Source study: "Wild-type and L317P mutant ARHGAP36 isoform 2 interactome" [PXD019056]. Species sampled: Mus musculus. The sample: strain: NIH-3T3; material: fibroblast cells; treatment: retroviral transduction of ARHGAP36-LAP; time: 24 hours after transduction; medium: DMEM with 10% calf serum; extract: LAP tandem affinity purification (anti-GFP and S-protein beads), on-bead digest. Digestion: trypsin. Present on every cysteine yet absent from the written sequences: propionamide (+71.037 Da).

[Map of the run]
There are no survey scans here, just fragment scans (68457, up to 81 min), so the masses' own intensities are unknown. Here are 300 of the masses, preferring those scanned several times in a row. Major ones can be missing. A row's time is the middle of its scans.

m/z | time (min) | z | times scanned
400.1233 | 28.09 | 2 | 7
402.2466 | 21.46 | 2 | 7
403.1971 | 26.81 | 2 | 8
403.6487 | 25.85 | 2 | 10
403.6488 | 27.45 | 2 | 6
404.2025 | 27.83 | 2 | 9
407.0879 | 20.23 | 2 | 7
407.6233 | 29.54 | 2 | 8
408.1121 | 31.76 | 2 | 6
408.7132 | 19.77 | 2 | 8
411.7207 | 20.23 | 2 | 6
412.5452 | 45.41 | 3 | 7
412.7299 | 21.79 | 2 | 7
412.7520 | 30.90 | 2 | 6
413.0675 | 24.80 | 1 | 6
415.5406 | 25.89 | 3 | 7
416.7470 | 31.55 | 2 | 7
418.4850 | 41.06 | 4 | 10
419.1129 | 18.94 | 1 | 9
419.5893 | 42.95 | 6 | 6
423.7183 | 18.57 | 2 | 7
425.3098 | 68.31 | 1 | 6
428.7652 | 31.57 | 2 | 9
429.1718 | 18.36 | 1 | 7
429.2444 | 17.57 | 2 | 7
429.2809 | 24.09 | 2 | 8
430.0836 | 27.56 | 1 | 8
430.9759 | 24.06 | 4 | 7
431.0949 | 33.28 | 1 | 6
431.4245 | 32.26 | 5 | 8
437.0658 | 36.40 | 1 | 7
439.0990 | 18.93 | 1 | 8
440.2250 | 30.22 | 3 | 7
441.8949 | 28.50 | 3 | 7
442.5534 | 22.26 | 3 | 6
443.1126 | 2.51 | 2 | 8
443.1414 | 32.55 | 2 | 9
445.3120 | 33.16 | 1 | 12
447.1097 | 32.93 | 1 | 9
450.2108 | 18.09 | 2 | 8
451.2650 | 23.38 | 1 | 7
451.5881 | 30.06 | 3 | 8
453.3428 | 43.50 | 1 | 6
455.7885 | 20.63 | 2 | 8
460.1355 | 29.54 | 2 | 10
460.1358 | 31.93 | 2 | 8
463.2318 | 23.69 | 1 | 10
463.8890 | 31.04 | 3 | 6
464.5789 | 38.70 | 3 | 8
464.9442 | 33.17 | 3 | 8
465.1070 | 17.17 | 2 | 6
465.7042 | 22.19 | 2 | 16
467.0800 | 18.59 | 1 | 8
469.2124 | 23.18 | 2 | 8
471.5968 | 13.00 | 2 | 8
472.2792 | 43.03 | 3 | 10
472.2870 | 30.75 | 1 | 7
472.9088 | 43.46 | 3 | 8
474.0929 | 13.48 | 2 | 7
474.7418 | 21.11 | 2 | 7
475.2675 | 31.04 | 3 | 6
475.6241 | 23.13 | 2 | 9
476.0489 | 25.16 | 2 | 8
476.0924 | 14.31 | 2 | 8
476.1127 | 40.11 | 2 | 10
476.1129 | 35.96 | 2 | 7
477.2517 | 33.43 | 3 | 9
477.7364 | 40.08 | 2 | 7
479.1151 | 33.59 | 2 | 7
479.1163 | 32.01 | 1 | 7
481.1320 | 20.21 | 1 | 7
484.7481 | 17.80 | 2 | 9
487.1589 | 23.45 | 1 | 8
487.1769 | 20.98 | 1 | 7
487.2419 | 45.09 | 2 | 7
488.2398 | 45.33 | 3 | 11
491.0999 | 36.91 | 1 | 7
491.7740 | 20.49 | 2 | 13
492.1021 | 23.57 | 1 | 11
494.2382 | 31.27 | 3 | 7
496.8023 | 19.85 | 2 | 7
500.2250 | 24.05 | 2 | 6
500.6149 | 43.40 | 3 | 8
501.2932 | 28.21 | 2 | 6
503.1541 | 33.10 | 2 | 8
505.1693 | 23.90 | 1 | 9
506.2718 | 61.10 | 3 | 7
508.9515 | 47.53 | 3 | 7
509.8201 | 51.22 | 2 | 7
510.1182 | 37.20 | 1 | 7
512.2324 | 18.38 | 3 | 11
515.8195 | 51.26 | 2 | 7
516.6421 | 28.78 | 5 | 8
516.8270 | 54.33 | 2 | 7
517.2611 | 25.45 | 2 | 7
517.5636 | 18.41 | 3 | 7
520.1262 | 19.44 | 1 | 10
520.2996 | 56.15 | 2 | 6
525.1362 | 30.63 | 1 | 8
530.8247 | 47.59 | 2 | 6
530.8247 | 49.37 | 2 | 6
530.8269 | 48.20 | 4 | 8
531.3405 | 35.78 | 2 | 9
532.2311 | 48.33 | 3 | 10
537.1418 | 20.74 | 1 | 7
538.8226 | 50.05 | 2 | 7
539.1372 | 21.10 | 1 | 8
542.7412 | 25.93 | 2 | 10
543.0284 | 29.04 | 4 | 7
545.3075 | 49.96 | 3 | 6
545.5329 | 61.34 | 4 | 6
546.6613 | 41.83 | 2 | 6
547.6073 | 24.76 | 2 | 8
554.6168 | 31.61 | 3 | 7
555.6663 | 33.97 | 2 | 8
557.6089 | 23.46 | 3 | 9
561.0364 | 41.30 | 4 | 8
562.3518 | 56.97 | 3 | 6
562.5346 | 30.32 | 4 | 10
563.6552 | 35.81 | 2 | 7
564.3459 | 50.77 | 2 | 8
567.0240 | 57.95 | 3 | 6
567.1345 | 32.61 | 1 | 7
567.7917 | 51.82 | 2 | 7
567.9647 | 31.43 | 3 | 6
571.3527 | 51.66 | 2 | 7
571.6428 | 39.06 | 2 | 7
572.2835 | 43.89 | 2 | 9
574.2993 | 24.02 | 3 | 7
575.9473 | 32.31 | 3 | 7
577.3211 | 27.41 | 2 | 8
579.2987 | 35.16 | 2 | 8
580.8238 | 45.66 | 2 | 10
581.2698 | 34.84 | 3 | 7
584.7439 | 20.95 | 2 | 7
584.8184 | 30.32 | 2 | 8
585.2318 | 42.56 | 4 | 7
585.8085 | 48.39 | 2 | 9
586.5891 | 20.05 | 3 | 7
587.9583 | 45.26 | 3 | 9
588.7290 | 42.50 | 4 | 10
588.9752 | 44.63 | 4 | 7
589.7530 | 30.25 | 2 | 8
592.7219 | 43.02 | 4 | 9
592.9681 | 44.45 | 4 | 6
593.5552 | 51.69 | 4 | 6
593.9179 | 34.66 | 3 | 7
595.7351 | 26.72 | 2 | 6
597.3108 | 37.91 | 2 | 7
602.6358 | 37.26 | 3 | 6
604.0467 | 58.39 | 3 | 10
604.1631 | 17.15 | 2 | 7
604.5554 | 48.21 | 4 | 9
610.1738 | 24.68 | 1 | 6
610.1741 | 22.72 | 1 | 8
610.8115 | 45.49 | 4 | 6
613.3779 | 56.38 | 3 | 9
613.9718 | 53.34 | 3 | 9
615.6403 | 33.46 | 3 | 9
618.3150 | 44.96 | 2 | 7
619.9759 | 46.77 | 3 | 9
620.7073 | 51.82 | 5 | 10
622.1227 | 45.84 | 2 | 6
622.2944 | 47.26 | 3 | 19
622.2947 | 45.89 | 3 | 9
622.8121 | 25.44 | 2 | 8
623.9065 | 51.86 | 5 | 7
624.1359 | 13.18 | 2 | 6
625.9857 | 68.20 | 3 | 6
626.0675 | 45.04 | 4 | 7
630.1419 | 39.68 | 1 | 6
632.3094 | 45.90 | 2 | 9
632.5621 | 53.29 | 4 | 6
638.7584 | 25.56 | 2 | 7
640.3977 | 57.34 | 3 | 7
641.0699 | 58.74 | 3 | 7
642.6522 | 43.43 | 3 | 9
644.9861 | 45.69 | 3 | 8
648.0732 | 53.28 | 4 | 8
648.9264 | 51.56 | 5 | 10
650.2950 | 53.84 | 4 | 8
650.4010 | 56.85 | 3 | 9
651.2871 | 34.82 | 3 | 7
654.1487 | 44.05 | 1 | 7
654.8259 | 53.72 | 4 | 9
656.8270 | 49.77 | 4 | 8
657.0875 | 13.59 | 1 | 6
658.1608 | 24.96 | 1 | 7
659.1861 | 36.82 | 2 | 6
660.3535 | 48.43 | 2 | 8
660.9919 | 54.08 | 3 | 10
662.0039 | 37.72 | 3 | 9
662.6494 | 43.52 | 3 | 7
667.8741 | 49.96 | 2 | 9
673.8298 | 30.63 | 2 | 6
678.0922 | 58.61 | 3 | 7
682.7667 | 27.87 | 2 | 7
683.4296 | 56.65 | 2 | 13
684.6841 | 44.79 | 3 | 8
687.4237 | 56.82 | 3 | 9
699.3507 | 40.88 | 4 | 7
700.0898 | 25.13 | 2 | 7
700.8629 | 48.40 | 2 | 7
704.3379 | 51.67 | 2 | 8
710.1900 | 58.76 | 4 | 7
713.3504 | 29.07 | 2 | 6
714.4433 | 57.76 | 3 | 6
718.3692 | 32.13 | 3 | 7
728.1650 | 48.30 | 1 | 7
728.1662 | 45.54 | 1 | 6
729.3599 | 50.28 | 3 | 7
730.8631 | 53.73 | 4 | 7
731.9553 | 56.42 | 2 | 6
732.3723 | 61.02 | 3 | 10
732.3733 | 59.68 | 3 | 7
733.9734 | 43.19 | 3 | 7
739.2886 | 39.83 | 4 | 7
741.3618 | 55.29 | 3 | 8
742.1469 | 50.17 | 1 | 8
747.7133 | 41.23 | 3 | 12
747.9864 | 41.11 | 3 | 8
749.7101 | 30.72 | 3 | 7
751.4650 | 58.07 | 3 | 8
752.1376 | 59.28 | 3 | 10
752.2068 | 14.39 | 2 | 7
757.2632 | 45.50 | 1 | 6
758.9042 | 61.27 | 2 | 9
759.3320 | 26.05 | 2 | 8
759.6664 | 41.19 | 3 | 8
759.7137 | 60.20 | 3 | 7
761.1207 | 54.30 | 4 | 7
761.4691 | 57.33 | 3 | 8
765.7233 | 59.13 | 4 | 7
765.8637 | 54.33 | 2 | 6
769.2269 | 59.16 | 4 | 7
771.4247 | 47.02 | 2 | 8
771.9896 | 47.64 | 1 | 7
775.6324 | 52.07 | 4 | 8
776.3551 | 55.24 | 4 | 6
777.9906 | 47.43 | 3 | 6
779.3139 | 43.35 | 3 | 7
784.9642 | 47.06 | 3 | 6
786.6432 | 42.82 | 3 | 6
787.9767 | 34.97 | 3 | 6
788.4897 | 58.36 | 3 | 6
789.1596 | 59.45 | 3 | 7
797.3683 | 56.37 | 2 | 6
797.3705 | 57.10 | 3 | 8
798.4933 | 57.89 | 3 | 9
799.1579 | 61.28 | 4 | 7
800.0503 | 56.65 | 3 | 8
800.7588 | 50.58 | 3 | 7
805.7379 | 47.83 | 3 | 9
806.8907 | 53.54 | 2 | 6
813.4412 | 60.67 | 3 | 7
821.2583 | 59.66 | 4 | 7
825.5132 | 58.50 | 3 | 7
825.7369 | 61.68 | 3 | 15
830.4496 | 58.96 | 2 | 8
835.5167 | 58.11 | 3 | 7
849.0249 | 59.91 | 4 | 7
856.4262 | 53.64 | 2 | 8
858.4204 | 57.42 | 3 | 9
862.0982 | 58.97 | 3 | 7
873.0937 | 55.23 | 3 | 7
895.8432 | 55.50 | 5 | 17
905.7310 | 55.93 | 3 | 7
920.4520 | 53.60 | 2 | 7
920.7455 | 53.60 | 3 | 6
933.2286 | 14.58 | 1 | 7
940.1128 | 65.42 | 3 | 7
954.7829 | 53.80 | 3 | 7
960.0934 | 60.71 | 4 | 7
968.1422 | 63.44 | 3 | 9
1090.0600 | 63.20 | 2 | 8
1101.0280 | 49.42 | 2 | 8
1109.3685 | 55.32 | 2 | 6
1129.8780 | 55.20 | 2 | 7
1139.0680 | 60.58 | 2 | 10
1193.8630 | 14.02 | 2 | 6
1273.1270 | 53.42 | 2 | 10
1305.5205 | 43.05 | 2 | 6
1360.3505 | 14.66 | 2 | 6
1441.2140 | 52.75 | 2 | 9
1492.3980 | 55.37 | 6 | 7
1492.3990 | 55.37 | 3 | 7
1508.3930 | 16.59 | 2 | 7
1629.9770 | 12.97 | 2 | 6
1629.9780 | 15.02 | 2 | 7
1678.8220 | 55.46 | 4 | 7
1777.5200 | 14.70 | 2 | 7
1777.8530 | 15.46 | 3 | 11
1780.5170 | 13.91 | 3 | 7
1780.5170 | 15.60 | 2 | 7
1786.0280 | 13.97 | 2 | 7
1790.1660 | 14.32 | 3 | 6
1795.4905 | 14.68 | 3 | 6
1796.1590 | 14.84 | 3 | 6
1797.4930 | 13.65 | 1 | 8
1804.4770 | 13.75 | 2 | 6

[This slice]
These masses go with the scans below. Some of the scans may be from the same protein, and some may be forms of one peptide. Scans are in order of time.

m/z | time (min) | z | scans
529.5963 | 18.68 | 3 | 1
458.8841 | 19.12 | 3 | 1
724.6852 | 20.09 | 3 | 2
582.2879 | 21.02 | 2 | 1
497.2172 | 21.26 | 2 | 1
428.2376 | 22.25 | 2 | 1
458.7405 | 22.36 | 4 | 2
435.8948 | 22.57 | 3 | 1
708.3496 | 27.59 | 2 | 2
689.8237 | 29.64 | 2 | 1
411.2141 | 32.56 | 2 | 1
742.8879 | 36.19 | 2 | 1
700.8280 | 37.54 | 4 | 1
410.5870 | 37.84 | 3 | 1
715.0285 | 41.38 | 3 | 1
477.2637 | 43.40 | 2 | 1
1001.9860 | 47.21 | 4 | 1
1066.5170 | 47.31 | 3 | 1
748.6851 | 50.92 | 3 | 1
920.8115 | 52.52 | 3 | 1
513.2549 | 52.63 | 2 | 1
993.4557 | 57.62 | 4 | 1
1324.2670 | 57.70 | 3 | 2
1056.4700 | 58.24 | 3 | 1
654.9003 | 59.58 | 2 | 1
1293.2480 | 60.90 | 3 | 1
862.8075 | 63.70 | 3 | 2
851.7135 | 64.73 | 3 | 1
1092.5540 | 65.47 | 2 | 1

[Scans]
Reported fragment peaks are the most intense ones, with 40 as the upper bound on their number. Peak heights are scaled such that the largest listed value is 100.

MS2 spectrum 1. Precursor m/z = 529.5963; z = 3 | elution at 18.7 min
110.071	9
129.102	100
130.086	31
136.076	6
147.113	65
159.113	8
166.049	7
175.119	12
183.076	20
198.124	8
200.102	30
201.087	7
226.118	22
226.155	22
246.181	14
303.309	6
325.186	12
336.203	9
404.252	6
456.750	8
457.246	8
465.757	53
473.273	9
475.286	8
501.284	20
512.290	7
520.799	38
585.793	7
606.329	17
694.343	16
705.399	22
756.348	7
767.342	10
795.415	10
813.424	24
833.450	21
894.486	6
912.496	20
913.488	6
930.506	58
Top candidate: AQAEQEEQERLQK, probable, 90%
Annotated peaks:
110.071	9	?
129.102	100	y1-H2O
130.086	31	y1-NH3
136.076	6	?
147.113	65	y1
159.113	8	?
166.049	7	?
175.119	12	?
183.076	20	b2-NH3
198.124	8	?
200.102	30	b2
201.087	7	int AE
226.118	22	?
226.155	22	?
246.181	14	?
303.309	6	?
325.186	12	?
336.203	9	?
404.252	6	?
456.750	8	y7-H2O++
457.246	8	?
465.757	53	y7++
473.273	9	?
475.286	8	?
501.284	20	?
512.290	7	?
520.799	38	?
585.793	7	y9-NH3++
606.329	17	?
694.343	16	y11++
705.399	22	?
756.348	7	?
767.342	10	?
795.415	10	?
813.424	24	?
833.450	21	?
894.486	6	?
912.496	20	y7-H2O
913.488	6	?
930.506	58	y7
Likely also present: KPQVMAGTVK/2 at m/z 529.80, with 226.155 (b2); 246.181 (y2); 404.252 (y4); 475.286 (y5); 606.329 (y6); 705.399 (y7); 813.424 (b8); 833.450 (y8)

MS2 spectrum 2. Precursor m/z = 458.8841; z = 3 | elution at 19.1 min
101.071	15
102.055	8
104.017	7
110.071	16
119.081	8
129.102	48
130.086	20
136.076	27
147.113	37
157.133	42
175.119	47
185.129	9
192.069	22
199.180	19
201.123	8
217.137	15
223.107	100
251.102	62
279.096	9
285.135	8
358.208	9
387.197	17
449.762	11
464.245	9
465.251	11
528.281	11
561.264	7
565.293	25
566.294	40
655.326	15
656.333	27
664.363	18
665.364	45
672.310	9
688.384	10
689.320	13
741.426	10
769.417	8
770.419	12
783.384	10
Top candidate: ALDYEQSQQHR, probable, 90%
Annotated peaks:
101.071	15	immonium Q
102.055	8	immonium E
104.017	7	?
110.071	16	immonium H
119.081	8	?
129.102	48	?
130.086	20	?
136.076	27	immonium Y
147.113	37	?
157.133	42	a2
175.119	47	y1
185.129	9	b2
192.069	22	?
199.180	19	?
201.123	8	?
217.137	15	?
223.107	100	?
251.102	62	?
279.096	9	?
285.135	8	?
358.208	9	?
387.197	17	?
449.762	11	?
464.245	9	?
465.251	11	?
528.281	11	?
561.264	7	?
565.293	25	?
566.294	40	?
655.326	15	y5
656.333	27	?
664.363	18	?
665.364	45	?
672.310	9	?
688.384	10	?
689.320	13	?
741.426	10	?
769.417	8	?
770.419	12	?
783.384	10	y6

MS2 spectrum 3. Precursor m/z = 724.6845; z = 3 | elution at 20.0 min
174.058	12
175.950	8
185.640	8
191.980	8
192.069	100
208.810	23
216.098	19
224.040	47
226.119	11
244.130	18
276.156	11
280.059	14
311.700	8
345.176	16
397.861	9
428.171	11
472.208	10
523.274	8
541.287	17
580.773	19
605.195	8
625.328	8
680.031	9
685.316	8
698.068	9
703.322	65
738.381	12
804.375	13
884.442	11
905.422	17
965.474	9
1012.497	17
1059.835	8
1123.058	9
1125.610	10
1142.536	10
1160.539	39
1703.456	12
Top candidate: DKTPVQSQQPSATTPSGADEK, probable, 90%
Annotated peaks:
174.058	12	?
175.950	8	?
185.640	8	?
191.980	8	?
192.069	100	?
208.810	23	?
216.098	19	int QS
224.040	47	?
226.119	11	b2-H2O
244.130	18	b2
276.156	11	y2
280.059	14	?
311.700	8	?
345.176	16	b3
397.861	9	?
428.171	11	?
472.208	10	?
523.274	8	?
541.287	17	?
580.773	19	y12++
605.195	8	?
625.328	8	?
680.031	9	?
685.316	8	y7-H2O
698.068	9	?
703.322	65	y7
738.381	12	b7-H2O
804.375	13	y8
884.442	11	b8
905.422	17	y9
965.474	9	?
1012.497	17	b9
1059.835	8	?
1123.058	9	?
1125.610	10	?
1142.536	10	y12-H2O
1160.539	39	y12
1703.456	12	?

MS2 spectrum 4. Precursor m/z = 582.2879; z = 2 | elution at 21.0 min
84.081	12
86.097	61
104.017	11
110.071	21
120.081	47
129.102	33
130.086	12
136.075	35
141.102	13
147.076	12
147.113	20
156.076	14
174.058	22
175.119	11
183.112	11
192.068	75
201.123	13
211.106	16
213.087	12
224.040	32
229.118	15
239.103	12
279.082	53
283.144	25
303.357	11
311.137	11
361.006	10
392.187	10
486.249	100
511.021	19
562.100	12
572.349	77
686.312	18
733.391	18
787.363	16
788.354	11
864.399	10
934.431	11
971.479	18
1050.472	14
Top candidate: IWDTDRETK, probable, 90%
Annotated peaks:
84.081	12	immonium K-NH3
86.097	61	immonium L/I
104.017	11	?
110.071	21	?
120.081	47	?
129.102	33	y1-H2O
130.086	12	y1-NH3
136.075	35	?
141.102	13	?
147.076	12	?
147.113	20	y1
156.076	14	?
174.058	22	?
175.119	11	?
183.112	11	?
192.068	75	?
201.123	13	?
211.106	16	?
213.087	12	?
224.040	32	?
229.118	15	?
239.103	12	?
279.082	53	?
283.144	25	?
303.357	11	?
311.137	11	?
361.006	10	?
392.187	10	?
486.249	100	?
511.021	19	?
562.100	12	?
572.349	77	?
686.312	18	?
733.391	18	?
787.363	16	b6
788.354	11	?
864.399	10	y7
934.431	11	?
971.479	18	?
1050.472	14	y8

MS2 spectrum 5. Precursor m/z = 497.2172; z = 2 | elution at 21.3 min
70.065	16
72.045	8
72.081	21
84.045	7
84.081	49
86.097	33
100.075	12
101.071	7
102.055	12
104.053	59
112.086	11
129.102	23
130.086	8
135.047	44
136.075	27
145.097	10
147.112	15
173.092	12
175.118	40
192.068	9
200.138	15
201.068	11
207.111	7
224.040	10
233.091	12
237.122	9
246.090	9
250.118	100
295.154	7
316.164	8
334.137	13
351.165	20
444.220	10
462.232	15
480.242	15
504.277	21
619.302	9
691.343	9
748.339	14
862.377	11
Top candidate: MNEDTLDR, secure, 99%
Annotated peaks:
70.065	16	?
72.045	8	?
72.081	21	?
84.045	7	immonium E-H2O
84.081	49	?
86.097	33	immonium L/I
100.075	12	?
101.071	7	?
102.055	12	immonium E
104.053	59	immonium M
112.086	11	immonium R-NH3
129.102	23	?
130.086	8	?
135.047	44	?
136.075	27	?
145.097	10	?
147.112	15	?
173.092	12	?
175.118	40	y1
192.068	9	?
200.138	15	?
201.068	11	?
207.111	7	?
224.040	10	?
233.091	12	?
237.122	9	?
246.090	9	b2
250.118	100	?
295.154	7	?
316.164	8	?
334.137	13	?
351.165	20	?
444.220	10	?
462.232	15	?
480.242	15	?
504.277	21	y4
619.302	9	y5
691.343	9	?
748.339	14	y6
862.377	11	?

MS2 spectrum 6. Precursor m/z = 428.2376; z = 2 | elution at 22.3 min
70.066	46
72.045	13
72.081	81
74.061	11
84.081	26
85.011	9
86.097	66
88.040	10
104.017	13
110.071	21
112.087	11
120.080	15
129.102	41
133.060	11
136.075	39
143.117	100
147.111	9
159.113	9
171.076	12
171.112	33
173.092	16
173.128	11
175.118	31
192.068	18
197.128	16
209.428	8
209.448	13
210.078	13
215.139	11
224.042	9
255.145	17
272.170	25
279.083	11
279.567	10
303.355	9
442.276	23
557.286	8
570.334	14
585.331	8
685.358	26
Top candidate: AVDQGLPR, secure, 99%
Annotated peaks:
70.066	46	immonium P
72.045	13	?
72.081	81	immonium V
74.061	11	?
84.081	26	?
85.011	9	?
86.097	66	immonium L/I
88.040	10	immonium D
104.017	13	?
110.071	21	?
112.087	11	immonium R-NH3
120.080	15	?
129.102	41	?
133.060	11	?
136.075	39	?
143.117	100	a2
147.111	9	?
159.113	9	?
171.076	12	?
171.112	33	b2
173.092	16	?
173.128	11	?
175.118	31	y1
192.068	18	?
197.128	16	?
209.428	8	?
209.448	13	?
210.078	13	?
215.139	11	?
224.042	9	?
255.145	17	y2-NH3
272.170	25	y2
279.083	11	?
279.567	10	?
303.355	9	?
442.276	23	y4
557.286	8	?
570.334	14	y5
585.331	8	?
685.358	26	y6

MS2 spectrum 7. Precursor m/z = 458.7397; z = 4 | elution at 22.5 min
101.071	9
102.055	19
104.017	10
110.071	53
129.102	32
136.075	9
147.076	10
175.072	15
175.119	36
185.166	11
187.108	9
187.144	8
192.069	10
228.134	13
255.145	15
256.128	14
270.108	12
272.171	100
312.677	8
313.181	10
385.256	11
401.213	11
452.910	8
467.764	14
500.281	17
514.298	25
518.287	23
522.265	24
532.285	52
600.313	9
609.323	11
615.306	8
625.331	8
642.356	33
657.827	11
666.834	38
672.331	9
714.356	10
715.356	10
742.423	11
Top candidate: GPRPIREAGEPGDVEPR, secure, 99%
Annotated peaks:
101.071	9	?
102.055	19	immonium E
104.017	10	?
110.071	53	?
129.102	32	?
136.075	9	?
147.076	10	?
175.072	15	?
175.119	36	y1
185.166	11	?
187.108	9	?
187.144	8	?
192.069	10	?
228.134	13	?
255.145	15	y2-NH3
256.128	14	?
270.108	12	int PGD
272.171	100	y2
312.677	8	?
313.181	10	?
385.256	11	?
401.213	11	y3
452.910	8	?
467.764	14	b9++
500.281	17	y4
514.298	25	?
518.287	23	?
522.265	24	?
532.285	52	b10++
600.313	9	b12-H2O++
609.323	11	b12++
615.306	8	y5
625.331	8	?
642.356	33	?
657.827	11	b13-H2O++
666.834	38	b13++
672.331	9	y6
714.356	10	?
715.356	10	?
742.423	11	?

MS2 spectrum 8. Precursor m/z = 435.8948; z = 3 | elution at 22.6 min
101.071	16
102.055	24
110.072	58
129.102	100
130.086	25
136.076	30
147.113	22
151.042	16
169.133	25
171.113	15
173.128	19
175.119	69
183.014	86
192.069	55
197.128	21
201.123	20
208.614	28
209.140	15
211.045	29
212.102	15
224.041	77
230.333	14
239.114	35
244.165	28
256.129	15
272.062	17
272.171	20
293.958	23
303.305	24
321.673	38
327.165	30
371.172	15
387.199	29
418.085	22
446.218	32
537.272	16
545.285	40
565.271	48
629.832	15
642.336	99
Top candidate: THPSAAVPVCPR, secure, 99%
Annotated peaks:
101.071	16	?
102.055	24	?
110.072	58	immonium H
129.102	100	?
130.086	25	?
136.076	30	?
147.113	22	?
151.042	16	?
169.133	25	?
171.113	15	?
173.128	19	?
175.119	69	y1
183.014	86	?
192.069	55	?
197.128	21	?
201.123	20	?
208.614	28	?
209.140	15	?
211.045	29	?
212.102	15	b4++
224.041	77	?
230.333	14	?
239.114	35	b2
244.165	28	?
256.129	15	int PSA
272.062	17	?
272.171	20	y2
293.958	23	?
303.305	24	?
321.673	38	y5++
327.165	30	int PSAA
371.172	15	int PVC
387.199	29	?
418.085	22	?
446.218	32	y3
537.272	16	?
545.285	40	y4
565.271	48	b6
629.832	15	?
642.336	99	y5

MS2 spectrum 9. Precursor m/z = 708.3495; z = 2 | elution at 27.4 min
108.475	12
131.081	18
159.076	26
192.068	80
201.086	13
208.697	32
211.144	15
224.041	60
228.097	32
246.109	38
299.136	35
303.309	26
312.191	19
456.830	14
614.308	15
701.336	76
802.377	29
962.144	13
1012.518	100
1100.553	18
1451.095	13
Top candidate: SASASPLTPCSAPR, probable, 90%
Annotated peaks:
108.475	12	?
131.081	18	a2
159.076	26	b2
192.068	80	?
201.086	13	?
208.697	32	?
211.144	15	int PL
224.041	60	?
228.097	32	b3-H2O
246.109	38	b3
299.136	35	b4-H2O
303.309	26	?
312.191	19	int PLT
456.830	14	?
614.308	15	b7
701.336	76	y6
802.377	29	y7
962.144	13	?
1012.518	100	y9
1100.553	18	?
1451.095	13	?

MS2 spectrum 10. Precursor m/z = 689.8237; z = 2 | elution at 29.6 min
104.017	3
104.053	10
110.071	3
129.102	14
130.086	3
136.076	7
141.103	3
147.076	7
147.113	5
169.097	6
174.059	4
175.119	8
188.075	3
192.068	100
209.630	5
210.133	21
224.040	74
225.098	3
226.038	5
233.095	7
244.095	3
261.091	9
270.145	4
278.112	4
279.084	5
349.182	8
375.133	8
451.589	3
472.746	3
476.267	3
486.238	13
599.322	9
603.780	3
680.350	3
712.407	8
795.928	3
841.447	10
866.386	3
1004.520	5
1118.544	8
Top candidate: MENYELIHSSR, secure, 99%
Annotated peaks:
104.017	3	?
104.053	10	immonium M
110.071	3	immonium H
129.102	14	?
130.086	3	?
136.076	7	immonium Y
141.103	3	?
147.076	7	?
147.113	5	?
169.097	6	?
174.059	4	?
175.119	8	y1
188.075	3	?
192.068	100	?
209.630	5	?
210.133	21	?
224.040	74	?
225.098	3	?
226.038	5	?
233.095	7	a2
244.095	3	?
261.091	9	b2
270.145	4	?
278.112	4	?
279.084	5	?
349.182	8	y3
375.133	8	b3
451.589	3	?
472.746	3	?
476.267	3	?
486.238	13	y4
599.322	9	y5
603.780	3	?
680.350	3	?
712.407	8	y6
795.928	3	?
841.447	10	y7
866.386	3	?
1004.520	5	y8
1118.544	8	y9

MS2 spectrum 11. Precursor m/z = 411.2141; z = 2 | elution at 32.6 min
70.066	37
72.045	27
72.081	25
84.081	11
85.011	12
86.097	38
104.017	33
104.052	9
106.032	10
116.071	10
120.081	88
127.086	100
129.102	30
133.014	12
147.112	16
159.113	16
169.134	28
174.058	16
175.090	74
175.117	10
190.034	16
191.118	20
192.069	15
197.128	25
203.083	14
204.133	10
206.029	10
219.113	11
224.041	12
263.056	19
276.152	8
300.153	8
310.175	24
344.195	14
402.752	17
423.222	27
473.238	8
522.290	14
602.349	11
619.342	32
Top candidate: AMPVFEK, secure, 98%
Annotated peaks:
70.066	37	immonium P
72.045	27	?
72.081	25	immonium V
84.081	11	immonium K-NH3
85.011	12	?
86.097	38	?
104.017	33	?
104.052	9	immonium M
106.032	10	?
116.071	10	?
120.081	88	immonium F
127.086	100	?
129.102	30	y1-H2O
133.014	12	?
147.112	16	y1
159.113	16	?
169.134	28	int PV-CO
174.058	16	?
175.090	74	a2
175.117	10	?
190.034	16	?
191.118	20	?
192.069	15	?
197.128	25	int PV
203.083	14	b2
204.133	10	?
206.029	10	?
219.113	11	?
224.041	12	?
263.056	19	?
276.152	8	y2
300.153	8	?
310.175	24	y5++
344.195	14	int PVF
402.752	17	?
423.222	27	y3
473.238	8	int PVFE
522.290	14	y4
602.349	11	?
619.342	32	y5

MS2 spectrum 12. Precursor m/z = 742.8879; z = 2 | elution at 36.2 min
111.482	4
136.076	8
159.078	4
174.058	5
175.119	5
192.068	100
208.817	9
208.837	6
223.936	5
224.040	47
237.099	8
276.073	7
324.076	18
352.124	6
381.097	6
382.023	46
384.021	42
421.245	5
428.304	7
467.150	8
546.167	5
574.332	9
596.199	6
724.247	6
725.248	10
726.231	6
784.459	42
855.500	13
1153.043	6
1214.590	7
Top candidate: ASIDENAPIGAAVTR, probable, 90%
Annotated peaks:
111.482	4	?
136.076	8	?
159.078	4	b2
174.058	5	?
175.119	5	y1
192.068	100	?
208.817	9	?
208.837	6	?
223.936	5	?
224.040	47	?
237.099	8	?
276.073	7	?
324.076	18	?
352.124	6	?
381.097	6	?
382.023	46	?
384.021	42	?
421.245	5	?
428.304	7	?
467.150	8	?
546.167	5	?
574.332	9	y6
596.199	6	?
724.247	6	?
725.248	10	?
726.231	6	?
784.459	42	y8
855.500	13	y9
1153.043	6	?
1214.590	7	?

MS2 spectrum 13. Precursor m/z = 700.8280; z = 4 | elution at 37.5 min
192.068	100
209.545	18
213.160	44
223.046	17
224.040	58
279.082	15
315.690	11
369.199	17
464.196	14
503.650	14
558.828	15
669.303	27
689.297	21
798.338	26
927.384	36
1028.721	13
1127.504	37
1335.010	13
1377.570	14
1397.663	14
Top candidate: VIAADKDEGPNAELSYSIEEGNEHGR, probable, 90%
Annotated peaks:
192.068	100	?
209.545	18	?
213.160	44	b2
223.046	17	?
224.040	58	?
279.082	15	?
315.690	11	?
369.199	17	y3
464.196	14	y8++
503.650	14	?
558.828	15	?
669.303	27	y6
689.297	21	y12++
798.338	26	y7
927.384	36	y8
1028.721	13	?
1127.504	37	y10
1335.010	13	?
1377.570	14	y12
1397.663	14	?

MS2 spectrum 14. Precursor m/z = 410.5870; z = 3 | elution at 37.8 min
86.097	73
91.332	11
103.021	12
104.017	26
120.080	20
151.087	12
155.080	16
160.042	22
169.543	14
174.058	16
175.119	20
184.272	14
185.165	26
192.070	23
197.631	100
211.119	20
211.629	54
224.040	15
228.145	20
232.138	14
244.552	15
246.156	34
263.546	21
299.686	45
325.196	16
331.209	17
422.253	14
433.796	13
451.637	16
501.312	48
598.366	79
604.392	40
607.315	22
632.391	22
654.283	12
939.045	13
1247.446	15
Top candidate: ARPPPLPGLVGR, secure, 99%
Annotated peaks:
86.097	73	immonium L/I
91.332	11	?
103.021	12	?
104.017	26	?
120.080	20	?
151.087	12	?
155.080	16	int PG
160.042	22	?
169.543	14	?
174.058	16	?
175.119	20	y1
184.272	14	?
185.165	26	?
192.070	23	?
197.631	100	?
211.119	20	b2-NH3
211.629	54	b4++
224.040	15	?
228.145	20	b2
232.138	14	y2
244.552	15	?
246.156	34	?
263.546	21	?
299.686	45	y6++
325.196	16	b3
331.209	17	y3
422.253	14	b4
433.796	13	?
451.637	16	?
501.312	48	y5
598.366	79	y6
604.392	40	a6
607.315	22	?
632.391	22	b6
654.283	12	?
939.045	13	?
1247.446	15	?

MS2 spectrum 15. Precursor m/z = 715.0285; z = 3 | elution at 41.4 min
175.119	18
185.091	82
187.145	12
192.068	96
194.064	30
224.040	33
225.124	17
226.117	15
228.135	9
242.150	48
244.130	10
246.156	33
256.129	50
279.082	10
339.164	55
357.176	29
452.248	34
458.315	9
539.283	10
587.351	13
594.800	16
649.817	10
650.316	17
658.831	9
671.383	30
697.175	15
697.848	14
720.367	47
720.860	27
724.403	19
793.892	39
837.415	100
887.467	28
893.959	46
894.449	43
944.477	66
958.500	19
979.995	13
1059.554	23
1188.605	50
Top candidate: [Acetyl]-AAATLSFGPEREAEPAKEAR, probable, 90%
Annotated peaks:
175.119	18	y1
185.091	82	b2
187.145	12	?
192.068	96	?
194.064	30	?
224.040	33	?
225.124	17	?
226.117	15	int AAT-H2O
228.135	9	a3
242.150	48	?
244.130	10	int AAT
246.156	33	y2
256.129	50	b3
279.082	10	?
339.164	55	b4-H2O
357.176	29	b4
452.248	34	b5-H2O
458.315	9	?
539.283	10	b6-H2O
587.351	13	?
594.800	16	?
649.817	10	?
650.316	17	?
658.831	9	?
671.383	30	y6
697.175	15	?
697.848	14	?
720.367	47	y13++
720.860	27	?
724.403	19	?
793.892	39	y14++
837.415	100	y15++
887.467	28	?
893.959	46	y16++
894.449	43	?
944.477	66	y17++
958.500	19	?
979.995	13	y18++
1059.554	23	?
1188.605	50	?
Likely also present: LQETAYHELVAR/2 at m/z 715.37, with 242.150 (b2); 587.351 (y5); 887.467 (y7); 1059.554 (y9); 1188.605 (y10)

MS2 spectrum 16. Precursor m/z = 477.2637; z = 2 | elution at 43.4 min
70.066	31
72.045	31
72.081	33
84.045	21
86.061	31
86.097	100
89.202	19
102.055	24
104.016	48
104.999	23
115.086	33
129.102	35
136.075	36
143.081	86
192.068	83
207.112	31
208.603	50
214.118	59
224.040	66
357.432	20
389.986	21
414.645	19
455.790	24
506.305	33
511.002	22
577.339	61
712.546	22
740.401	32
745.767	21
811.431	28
Top candidate: AAAYAFAIR, secure, 99%
Annotated peaks:
70.066	31	?
72.045	31	?
72.081	33	?
84.045	21	?
86.061	31	?
86.097	100	immonium L/I
89.202	19	?
102.055	24	?
104.016	48	?
104.999	23	?
115.086	33	a2
129.102	35	?
136.075	36	immonium Y
143.081	86	b2
192.068	83	?
207.112	31	?
208.603	50	?
214.118	59	b3
224.040	66	?
357.432	20	?
389.986	21	?
414.645	19	?
455.790	24	?
506.305	33	y4
511.002	22	?
577.339	61	y5
712.546	22	?
740.401	32	y6
745.767	21	?
811.431	28	y7

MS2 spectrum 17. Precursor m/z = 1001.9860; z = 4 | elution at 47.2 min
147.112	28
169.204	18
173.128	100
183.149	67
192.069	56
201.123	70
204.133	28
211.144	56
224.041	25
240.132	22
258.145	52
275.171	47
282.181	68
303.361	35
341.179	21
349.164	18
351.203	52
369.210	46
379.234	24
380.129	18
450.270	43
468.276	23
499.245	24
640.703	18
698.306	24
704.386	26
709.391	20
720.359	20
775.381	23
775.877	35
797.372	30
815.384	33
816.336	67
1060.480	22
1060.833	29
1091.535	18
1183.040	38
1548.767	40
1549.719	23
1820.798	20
Top candidate: no peptide assigned

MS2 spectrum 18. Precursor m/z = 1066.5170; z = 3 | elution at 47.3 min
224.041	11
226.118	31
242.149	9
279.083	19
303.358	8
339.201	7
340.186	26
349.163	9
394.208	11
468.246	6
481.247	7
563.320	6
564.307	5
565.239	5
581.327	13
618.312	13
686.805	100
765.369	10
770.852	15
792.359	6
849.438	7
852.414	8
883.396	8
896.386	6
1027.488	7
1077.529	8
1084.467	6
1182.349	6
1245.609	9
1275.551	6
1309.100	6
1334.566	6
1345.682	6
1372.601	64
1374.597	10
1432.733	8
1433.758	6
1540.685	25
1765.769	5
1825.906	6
Top candidate: QLPLEPGNPTGQISPQPAPPQEECPSSEAK, probable, 90%
Annotated peaks:
224.041	11	?
226.118	31	int PQ
242.149	9	b2
279.083	19	?
303.358	8	?
339.201	7	b3
340.186	26	int PLE
349.163	9	?
394.208	11	int PQPA
468.246	6	?
481.247	7	?
563.320	6	b5-H2O
564.307	5	b5-NH3
565.239	5	?
581.327	13	b5
618.312	13	y6
686.805	100	y12++
765.369	10	?
770.852	15	y14++
792.359	6	y7
849.438	7	b8
852.414	8	?
883.396	8	y16++
896.386	6	?
1027.488	7	?
1077.529	8	?
1084.467	6	?
1182.349	6	?
1245.609	9	?
1275.551	6	y11
1309.100	6	y25++
1334.566	6	?
1345.682	6	?
1372.601	64	y12
1374.597	10	?
1432.733	8	b14
1433.758	6	?
1540.685	25	y14
1765.769	5	?
1825.906	6	?

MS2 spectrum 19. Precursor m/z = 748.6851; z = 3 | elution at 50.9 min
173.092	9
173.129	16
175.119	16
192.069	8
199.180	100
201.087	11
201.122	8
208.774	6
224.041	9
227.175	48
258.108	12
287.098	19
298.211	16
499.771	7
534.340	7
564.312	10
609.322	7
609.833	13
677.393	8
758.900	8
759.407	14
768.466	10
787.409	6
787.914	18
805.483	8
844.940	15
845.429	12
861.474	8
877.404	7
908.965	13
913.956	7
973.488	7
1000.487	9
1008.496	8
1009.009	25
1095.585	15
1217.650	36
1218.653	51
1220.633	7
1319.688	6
Top candidate: DGNMGDAFNINPHSGSIITQR, probable, 90%
Annotated peaks:
173.092	9	?
173.129	16	?
175.119	16	y1
192.069	8	?
199.180	100	?
201.087	11	?
201.122	8	?
208.774	6	?
224.041	9	?
227.175	48	?
258.108	12	?
287.098	19	b3
298.211	16	?
499.771	7	y9++
534.340	7	?
564.312	10	?
609.322	7	?
609.833	13	?
677.393	8	?
758.900	8	?
759.407	14	?
768.466	10	?
787.409	6	?
787.914	18	?
805.483	8	?
844.940	15	?
845.429	12	?
861.474	8	y8
877.404	7	?
908.965	13	?
913.956	7	y17++
973.488	7	?
1000.487	9	?
1008.496	8	?
1009.009	25	?
1095.585	15	y10
1217.650	36	?
1218.653	51	?
1220.633	7	?
1319.688	6	?
Likely also present: IIAEGANGPTTPEADKIFLER/3 at m/z 748.06, with 227.175 (b2); 298.211 (b3); 564.312 (y4); 677.393 (y5); 1217.650 (y10)

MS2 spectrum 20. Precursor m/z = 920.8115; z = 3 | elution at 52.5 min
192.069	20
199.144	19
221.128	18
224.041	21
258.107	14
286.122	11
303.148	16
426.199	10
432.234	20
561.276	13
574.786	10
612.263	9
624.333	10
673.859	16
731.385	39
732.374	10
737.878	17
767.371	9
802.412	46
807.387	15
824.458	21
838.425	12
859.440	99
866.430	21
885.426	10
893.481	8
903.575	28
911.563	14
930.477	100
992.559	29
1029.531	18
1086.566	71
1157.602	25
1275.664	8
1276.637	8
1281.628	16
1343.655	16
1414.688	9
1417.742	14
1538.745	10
Top candidate: VVGGGGQLRPAPGEAAGEAGVAGAGLEAWR, secure, 99%
Annotated peaks:
192.069	20	?
199.144	19	b2
221.128	18	?
224.041	21	?
258.107	14	int GEA
286.122	11	?
303.148	16	?
426.199	10	?
432.234	20	y3
561.276	13	y4
574.786	10	?
612.263	9	?
624.333	10	?
673.859	16	b15++
731.385	39	y6
732.374	10	?
737.878	17	b17++
767.371	9	?
802.412	46	y7
807.387	15	?
824.458	21	b9
838.425	12	?
859.440	99	y8
866.430	21	b20++
885.426	10	?
893.481	8	?
903.575	28	?
911.563	14	?
930.477	100	y9
992.559	29	b11
1029.531	18	y10
1086.566	71	y11
1157.602	25	y12
1275.664	8	b14
1276.637	8	?
1281.628	16	y28++
1343.655	16	y14
1414.688	9	y15
1417.742	14	b16
1538.745	10	?

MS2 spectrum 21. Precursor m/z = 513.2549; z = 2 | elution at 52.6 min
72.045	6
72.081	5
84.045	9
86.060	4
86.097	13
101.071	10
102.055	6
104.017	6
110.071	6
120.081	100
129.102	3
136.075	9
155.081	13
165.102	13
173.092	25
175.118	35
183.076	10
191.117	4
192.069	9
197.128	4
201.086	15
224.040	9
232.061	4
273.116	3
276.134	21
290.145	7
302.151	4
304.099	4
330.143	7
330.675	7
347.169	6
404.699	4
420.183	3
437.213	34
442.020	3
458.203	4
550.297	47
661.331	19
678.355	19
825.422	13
Top candidate: EAFQLFDR, secure, 99%
Annotated peaks:
72.045	6	?
72.081	5	?
84.045	9	immonium E-H2O
86.060	4	?
86.097	13	immonium L/I
101.071	10	immonium Q
102.055	6	a1
104.017	6	?
110.071	6	?
120.081	100	immonium F
129.102	3	?
136.075	9	?
155.081	13	?
165.102	13	?
173.092	25	a2
175.118	35	y1
183.076	10	b2-H2O
191.117	4	?
192.069	9	?
197.128	4	?
201.086	15	b2
224.040	9	?
232.061	4	?
273.116	3	y2-NH3
276.134	21	int FQ
290.145	7	y2
302.151	4	?
304.099	4	?
330.143	7	b3-H2O
330.675	7	y5-H2O++
347.169	6	int AFQ
404.699	4	y6-NH3++
420.183	3	y3-NH3
437.213	34	y3
442.020	3	?
458.203	4	b4-H2O
550.297	47	y4
661.331	19	y5-NH3
678.355	19	y5
825.422	13	y6

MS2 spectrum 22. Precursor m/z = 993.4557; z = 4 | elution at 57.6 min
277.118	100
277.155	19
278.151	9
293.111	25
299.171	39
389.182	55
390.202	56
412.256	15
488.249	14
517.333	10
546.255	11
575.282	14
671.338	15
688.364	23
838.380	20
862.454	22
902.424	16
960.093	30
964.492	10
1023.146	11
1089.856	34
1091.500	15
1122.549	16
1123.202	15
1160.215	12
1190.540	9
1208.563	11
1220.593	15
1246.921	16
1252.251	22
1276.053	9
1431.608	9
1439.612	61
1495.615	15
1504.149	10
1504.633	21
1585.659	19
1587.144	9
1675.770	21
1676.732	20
Top candidate: FEIINAIYEPTEEECEWKPDEEDEVSEELKEK, probable, 90%
Annotated peaks:
277.118	100	b2
277.155	19	int IY
278.151	9	?
293.111	25	int YE
299.171	39	int INA
389.182	55	?
390.202	56	b3
412.256	15	int IINA
488.249	14	?
517.333	10	y4
546.255	11	?
575.282	14	?
671.338	15	b6-NH3
688.364	23	b6
838.380	20	y14++
862.454	22	y7
902.424	16	y15++
960.093	30	y23+++
964.492	10	?
1023.146	11	?
1089.856	34	?
1091.500	15	?
1122.549	16	?
1123.202	15	?
1160.215	12	?
1190.540	9	?
1208.563	11	?
1220.593	15	?
1246.921	16	?
1252.251	22	?
1276.053	9	y20++
1431.608	9	?
1439.612	61	y23++
1495.615	15	y24-NH3++
1504.149	10	y24++
1504.633	21	?
1585.659	19	y25++
1587.144	9	?
1675.770	21	y14
1676.732	20	?

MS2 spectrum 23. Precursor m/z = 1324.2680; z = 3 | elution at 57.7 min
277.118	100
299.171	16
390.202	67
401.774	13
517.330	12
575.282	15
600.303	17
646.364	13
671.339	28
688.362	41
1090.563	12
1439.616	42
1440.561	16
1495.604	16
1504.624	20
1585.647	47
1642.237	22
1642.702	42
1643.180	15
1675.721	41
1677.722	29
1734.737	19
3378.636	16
The same neutral mass as scan 22, at another charge and at about the same time. Recurring here: that scan's b2, b3, b6, y4, y23++ and y25++.
Top candidate: FEIINAIYEPTEEECEWKPDEEDEVSEELKEK, probable, 90%
Annotated peaks:
277.118	100	b2
299.171	16	int INA
390.202	67	b3
401.774	13	?
517.330	12	y4
575.282	15	?
600.303	17	b5-NH3
646.364	13	y5
671.339	28	b6-NH3
688.362	41	b6
1090.563	12	y9
1439.616	42	y23++
1440.561	16	?
1495.604	16	y24-NH3++
1504.624	20	?
1585.647	47	y25++
1642.237	22	y26++
1642.702	42	?
1643.180	15	?
1675.721	41	y14
1677.722	29	y27++
1734.737	19	y28++
3378.636	16	?

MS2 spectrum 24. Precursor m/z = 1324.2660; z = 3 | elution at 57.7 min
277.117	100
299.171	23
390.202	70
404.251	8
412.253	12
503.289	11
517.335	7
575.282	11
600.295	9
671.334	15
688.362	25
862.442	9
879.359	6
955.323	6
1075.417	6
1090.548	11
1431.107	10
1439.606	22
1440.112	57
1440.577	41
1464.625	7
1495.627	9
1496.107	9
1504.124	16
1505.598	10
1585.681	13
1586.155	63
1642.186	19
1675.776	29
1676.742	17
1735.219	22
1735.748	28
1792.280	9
The same precursor as scan 23 and at about the same time. Recurring here: that scan's b2, b3, b6, y4, y9, y23++ and y25++.
Top candidate: FEIINAIYEPTEEECEWKPDEEDEVSEELKEK, probable, 90%
Annotated peaks:
277.117	100	b2
299.171	23	int INA
390.202	70	b3
404.251	8	y3
412.253	12	int IINA
503.289	11	b4
517.335	7	y4
575.282	11	?
600.295	9	b5-NH3
671.334	15	b6-NH3
688.362	25	b6
862.442	9	y7
879.359	6	?
955.323	6	?
1075.417	6	?
1090.548	11	y9
1431.107	10	y23-NH3++
1439.606	22	y23++
1440.112	57	y23++ M+1
1440.577	41	?
1464.625	7	?
1495.627	9	y24-NH3++
1496.107	9	?
1504.124	16	y24++
1505.598	10	?
1585.681	13	y25++
1586.155	63	?
1642.186	19	?
1675.776	29	y14
1676.742	17	?
1735.219	22	?
1735.748	28	?
1792.280	9	?

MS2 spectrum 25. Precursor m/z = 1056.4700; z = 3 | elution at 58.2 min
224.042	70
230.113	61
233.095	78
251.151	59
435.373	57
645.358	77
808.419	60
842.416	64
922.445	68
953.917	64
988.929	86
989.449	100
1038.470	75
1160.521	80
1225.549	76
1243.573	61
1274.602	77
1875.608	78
Top candidate: MTEEEVEMLVAGHEDSNGCINYEELVR, probable, 90%
Annotated peaks:
224.042	70	?
230.113	61	?
233.095	78	b2
251.151	59	?
435.373	57	?
645.358	77	y5
808.419	60	y6
842.416	64	?
922.445	68	y7
953.917	64	?
988.929	86	y17++
989.449	100	?
1038.470	75	y18++
1160.521	80	y20++
1225.549	76	?
1243.573	61	?
1274.602	77	y22++
1875.608	78	?

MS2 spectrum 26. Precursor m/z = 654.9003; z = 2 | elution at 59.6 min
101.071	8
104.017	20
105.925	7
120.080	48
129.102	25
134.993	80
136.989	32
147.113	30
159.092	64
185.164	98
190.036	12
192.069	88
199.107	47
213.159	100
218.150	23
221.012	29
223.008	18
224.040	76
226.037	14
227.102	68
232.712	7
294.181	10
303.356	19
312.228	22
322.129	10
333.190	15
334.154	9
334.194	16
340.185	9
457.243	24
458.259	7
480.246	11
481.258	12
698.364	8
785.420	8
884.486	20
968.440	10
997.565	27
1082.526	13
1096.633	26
Top candidate: VLVLVNTIYFK, secure, 99%
Annotated peaks:
101.071	8	?
104.017	20	?
105.925	7	?
120.080	48	immonium F
129.102	25	y1-H2O
134.993	80	?
136.989	32	?
147.113	30	y1
159.092	64	?
185.164	98	a2
190.036	12	?
192.069	88	?
199.107	47	?
213.159	100	b2
218.150	23	?
221.012	29	?
223.008	18	?
224.040	76	?
226.037	14	?
227.102	68	?
232.712	7	?
294.181	10	y2
303.356	19	?
312.228	22	b3
322.129	10	?
333.190	15	?
334.154	9	?
334.194	16	?
340.185	9	?
457.243	24	y3
458.259	7	?
480.246	11	?
481.258	12	?
698.364	8	?
785.420	8	y6
884.486	20	y7
968.440	10	?
997.565	27	y8
1082.526	13	?
1096.633	26	y9

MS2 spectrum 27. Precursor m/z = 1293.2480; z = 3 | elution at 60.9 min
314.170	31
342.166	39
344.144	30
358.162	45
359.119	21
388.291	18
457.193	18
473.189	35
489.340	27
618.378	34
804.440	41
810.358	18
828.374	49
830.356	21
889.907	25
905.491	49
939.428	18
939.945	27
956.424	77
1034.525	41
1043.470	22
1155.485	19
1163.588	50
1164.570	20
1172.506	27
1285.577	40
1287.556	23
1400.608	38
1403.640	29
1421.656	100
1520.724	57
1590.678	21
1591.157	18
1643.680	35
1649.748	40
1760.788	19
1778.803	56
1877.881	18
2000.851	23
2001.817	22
Top candidate: [Acetyl]-ADIDNKEQSELDQDLEDVEEVEEEETGEETKIK, secure, 99%
Annotated peaks:
314.170	31	a3
342.166	39	b3
344.144	30	int DID
358.162	45	int ELD
359.119	21	int DQD
388.291	18	y3
457.193	18	b4
473.189	35	int DLED
489.340	27	y4
618.378	34	y5
804.440	41	y7
810.358	18	b7-H2O
828.374	49	b7
830.356	21	?
889.907	25	y15++
905.491	49	y8
939.428	18	y16++
939.945	27	?
956.424	77	b8
1034.525	41	y9
1043.470	22	b9
1155.485	19	b10-NH3
1163.588	50	y10
1164.570	20	?
1172.506	27	b10
1285.577	40	b11
1287.556	23	p-NH3+++
1400.608	38	b12
1403.640	29	y12-H2O
1421.656	100	y12
1520.724	57	y13
1590.678	21	?
1591.157	18	?
1643.680	35	b14
1649.748	40	y14
1760.788	19	y15-H2O
1778.803	56	y15
1877.881	18	y16
2000.851	23	b17
2001.817	22	?

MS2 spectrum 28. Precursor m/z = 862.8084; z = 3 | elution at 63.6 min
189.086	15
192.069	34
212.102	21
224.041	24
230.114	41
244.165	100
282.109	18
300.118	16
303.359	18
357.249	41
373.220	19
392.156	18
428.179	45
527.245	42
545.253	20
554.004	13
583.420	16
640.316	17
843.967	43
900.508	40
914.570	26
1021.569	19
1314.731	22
Top candidate: ESTQVLELPFKGDDITMVLILPK, probable, 90%
Annotated peaks:
189.086	15	a2
192.069	34	?
212.102	21	int TQ-H2O
224.041	24	?
230.114	41	int TQ
244.165	100	y2
282.109	18	?
300.118	16	b3-H2O
303.359	18	?
357.249	41	y3
373.220	19	int PFK
392.156	18	?
428.179	45	b4-H2O
527.245	42	b5-H2O
545.253	20	b5
554.004	13	?
583.420	16	y5
640.316	17	?
843.967	43	y15++
900.508	40	y16++
914.570	26	y8
1021.569	19	y18++
1314.731	22	y12

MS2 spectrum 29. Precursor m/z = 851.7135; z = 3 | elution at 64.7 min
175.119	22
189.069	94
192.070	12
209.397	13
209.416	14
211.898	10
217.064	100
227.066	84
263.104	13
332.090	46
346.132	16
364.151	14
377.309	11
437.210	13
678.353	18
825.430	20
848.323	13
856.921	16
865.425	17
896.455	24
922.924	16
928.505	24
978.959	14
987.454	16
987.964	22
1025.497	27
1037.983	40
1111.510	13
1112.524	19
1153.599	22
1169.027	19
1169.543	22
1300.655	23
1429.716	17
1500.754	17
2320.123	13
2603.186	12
Relative to scan 21, this peptide measures about 1527.62 Da heavier. Recurring here: that scan's y1, y3, y5 and y6.
Top candidate: [Acetyl]-CDFTEDQTAEFKEAFQLFDR, secure, 99%
Annotated peaks:
175.119	22	y1
189.069	94	a1
192.070	12	?
209.397	13	?
209.416	14	?
211.898	10	?
217.064	100	b1
227.066	84	?
263.104	13	?
332.090	46	b2
346.132	16	?
364.151	14	int DFT
377.309	11	?
437.210	13	y3
678.353	18	y5
825.430	20	y6
848.323	13	?
856.921	16	y14-NH3++
865.425	17	y14++
896.455	24	y7
922.924	16	y15++
928.505	24	?
978.959	14	y16-NH3++
987.454	16	y16++
987.964	22	?
1025.497	27	y8
1037.983	40	y17++
1111.510	13	y18++
1112.524	19	?
1153.599	22	y9
1169.027	19	y19++
1169.543	22	?
1300.655	23	y10
1429.716	17	y11
1500.754	17	y12
2320.123	13	?
2603.186	12	?

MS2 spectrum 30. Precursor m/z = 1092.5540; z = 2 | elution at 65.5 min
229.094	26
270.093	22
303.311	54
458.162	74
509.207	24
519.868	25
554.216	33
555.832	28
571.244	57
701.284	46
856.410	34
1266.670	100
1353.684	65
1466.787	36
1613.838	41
Top candidate: NNDNIFLSPLSISTAFAMTK, probable, 90%
Annotated peaks:
229.094	26	b2
270.093	22	?
303.311	54	?
458.162	74	b4
509.207	24	?
519.868	25	?
554.216	33	b5-NH3
555.832	28	?
571.244	57	b5
701.284	46	b6-NH3
856.410	34	y8
1266.670	100	y12
1353.684	65	y13
1466.787	36	y14
1613.838	41	y15

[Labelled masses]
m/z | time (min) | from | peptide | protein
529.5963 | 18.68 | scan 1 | AQAEQEEQERLQK | Map7d1
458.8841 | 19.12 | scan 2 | ALDYEQSQQHR | Fat1
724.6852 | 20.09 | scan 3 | DKTPVQSQQPSATTPSGADEK | Psmd2
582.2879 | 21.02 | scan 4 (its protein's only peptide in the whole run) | IWDTDRETK | Rptor (rests on one peptide)
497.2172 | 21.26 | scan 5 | MNEDTLDR | Nepro
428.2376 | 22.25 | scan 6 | AVDQGLPR | Fat1
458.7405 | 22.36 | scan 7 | GPRPIREAGEPGDVEPR | G3bp1
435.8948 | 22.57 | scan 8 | THPSAAVPVCPR | Map7d1
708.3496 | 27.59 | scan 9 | SASASPLTPCSAPR | Map7d1
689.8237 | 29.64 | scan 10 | MENYELIHSSR | Nisch
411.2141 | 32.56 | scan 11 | AMPVFEK | Fat1
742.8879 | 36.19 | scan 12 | ASIDENAPIGAAVTR | Fat1
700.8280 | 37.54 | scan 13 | VIAADKDEGPNAELSYSIEEGNEHGR | Fat1
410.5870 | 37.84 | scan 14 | ARPPPLPGLVGR | Tug1
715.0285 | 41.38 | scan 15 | [Acetyl]-AAATLSFGPEREAEPAKEAR | Nisch
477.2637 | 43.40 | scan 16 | AAAYAFAIR | Tug1
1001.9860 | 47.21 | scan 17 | unlabelled | -
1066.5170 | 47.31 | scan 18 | QLPLEPGNPTGQISPQPAPPQEECPSSEAK | Map7d1
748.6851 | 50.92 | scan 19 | DGNMGDAFNINPHSGSIITQR | Fat1
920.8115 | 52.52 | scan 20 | VVGGGGQLRPAPGEAAGEAGVAGAGLEAWR | Tug1
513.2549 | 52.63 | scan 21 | EAFQLFDR | Myl6
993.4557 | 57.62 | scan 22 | FEIINAIYEPTEEECEWKPDEEDEVSEELKEK | Nap1l1
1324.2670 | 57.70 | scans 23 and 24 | FEIINAIYEPTEEECEWKPDEEDEVSEELKEK | Nap1l1
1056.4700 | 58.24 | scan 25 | MTEEEVEMLVAGHEDSNGCINYEELVR | a variant or close relative of Myl6
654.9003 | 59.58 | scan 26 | VLVLVNTIYFK | SERPINC1 of Bos taurus, a contaminant
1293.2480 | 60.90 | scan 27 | [Acetyl]-ADIDNKEQSELDQDLEDVEEVEEEETGEETKIK | Nap1l1
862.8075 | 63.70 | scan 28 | ESTQVLELPFKGDDITMVLILPK | SERPINC1 of Bos taurus, a contaminant
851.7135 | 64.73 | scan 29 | [Acetyl]-CDFTEDQTAEFKEAFQLFDR | Myl6
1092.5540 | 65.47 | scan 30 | NNDNIFLSPLSISTAFAMTK | SERPINC1 of Bos taurus, a contaminant

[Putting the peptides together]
- Scans 1, 8, 9 and 18: 4 peptides of MAP7 domain-containing protein 1 (Map7d1, A2AJI0). These scans cover residues 65-94, 354-379 and 668-680 of its 846 residues.
- Scans 2, 6, 11, 12, 13 and 19: 6 peptides of FAT atypical cadherin 1 (Fat1, A0A1L1SQU7). These scans cover residues 471-485, 1276-1301, 1728-1748, 2203-2209, 2372-2382 and 3226-3233 of its 4645 residues.
- Scans 10 and 15: 2 peptides of Nischarin (Nisch, Q80TM9). These scans cover residues 2-21 and 1393-1403 of its 1593 residues.
- Scans 14, 16 and 20: 3 peptides of Taurine up-regulated 1 protein (Tug1, A0A6I8MX38). These scans cover residues 2-13, 65-73 and 79-108 of its 142 residues.
- Scans 21, 25 and 29: 3 peptides of Myosin light polypeptide 6 (Myl6, Q60605) or of its close relatives.
- Scans 22, 23, 24 and 27: 2 peptides of Nucleosome assembly protein 1-like 1 (Nap1l1, P28656). These scans cover residues 2-34 and 118-149 of its 391 residues.
- Scans 26, 28 and 30: 3 peptides of Antithrombin-III (SERPINC1, P41361, Bos taurus), a common contaminant. These scans cover residues 105-124, 245-255 and 298-320 of its 465 residues.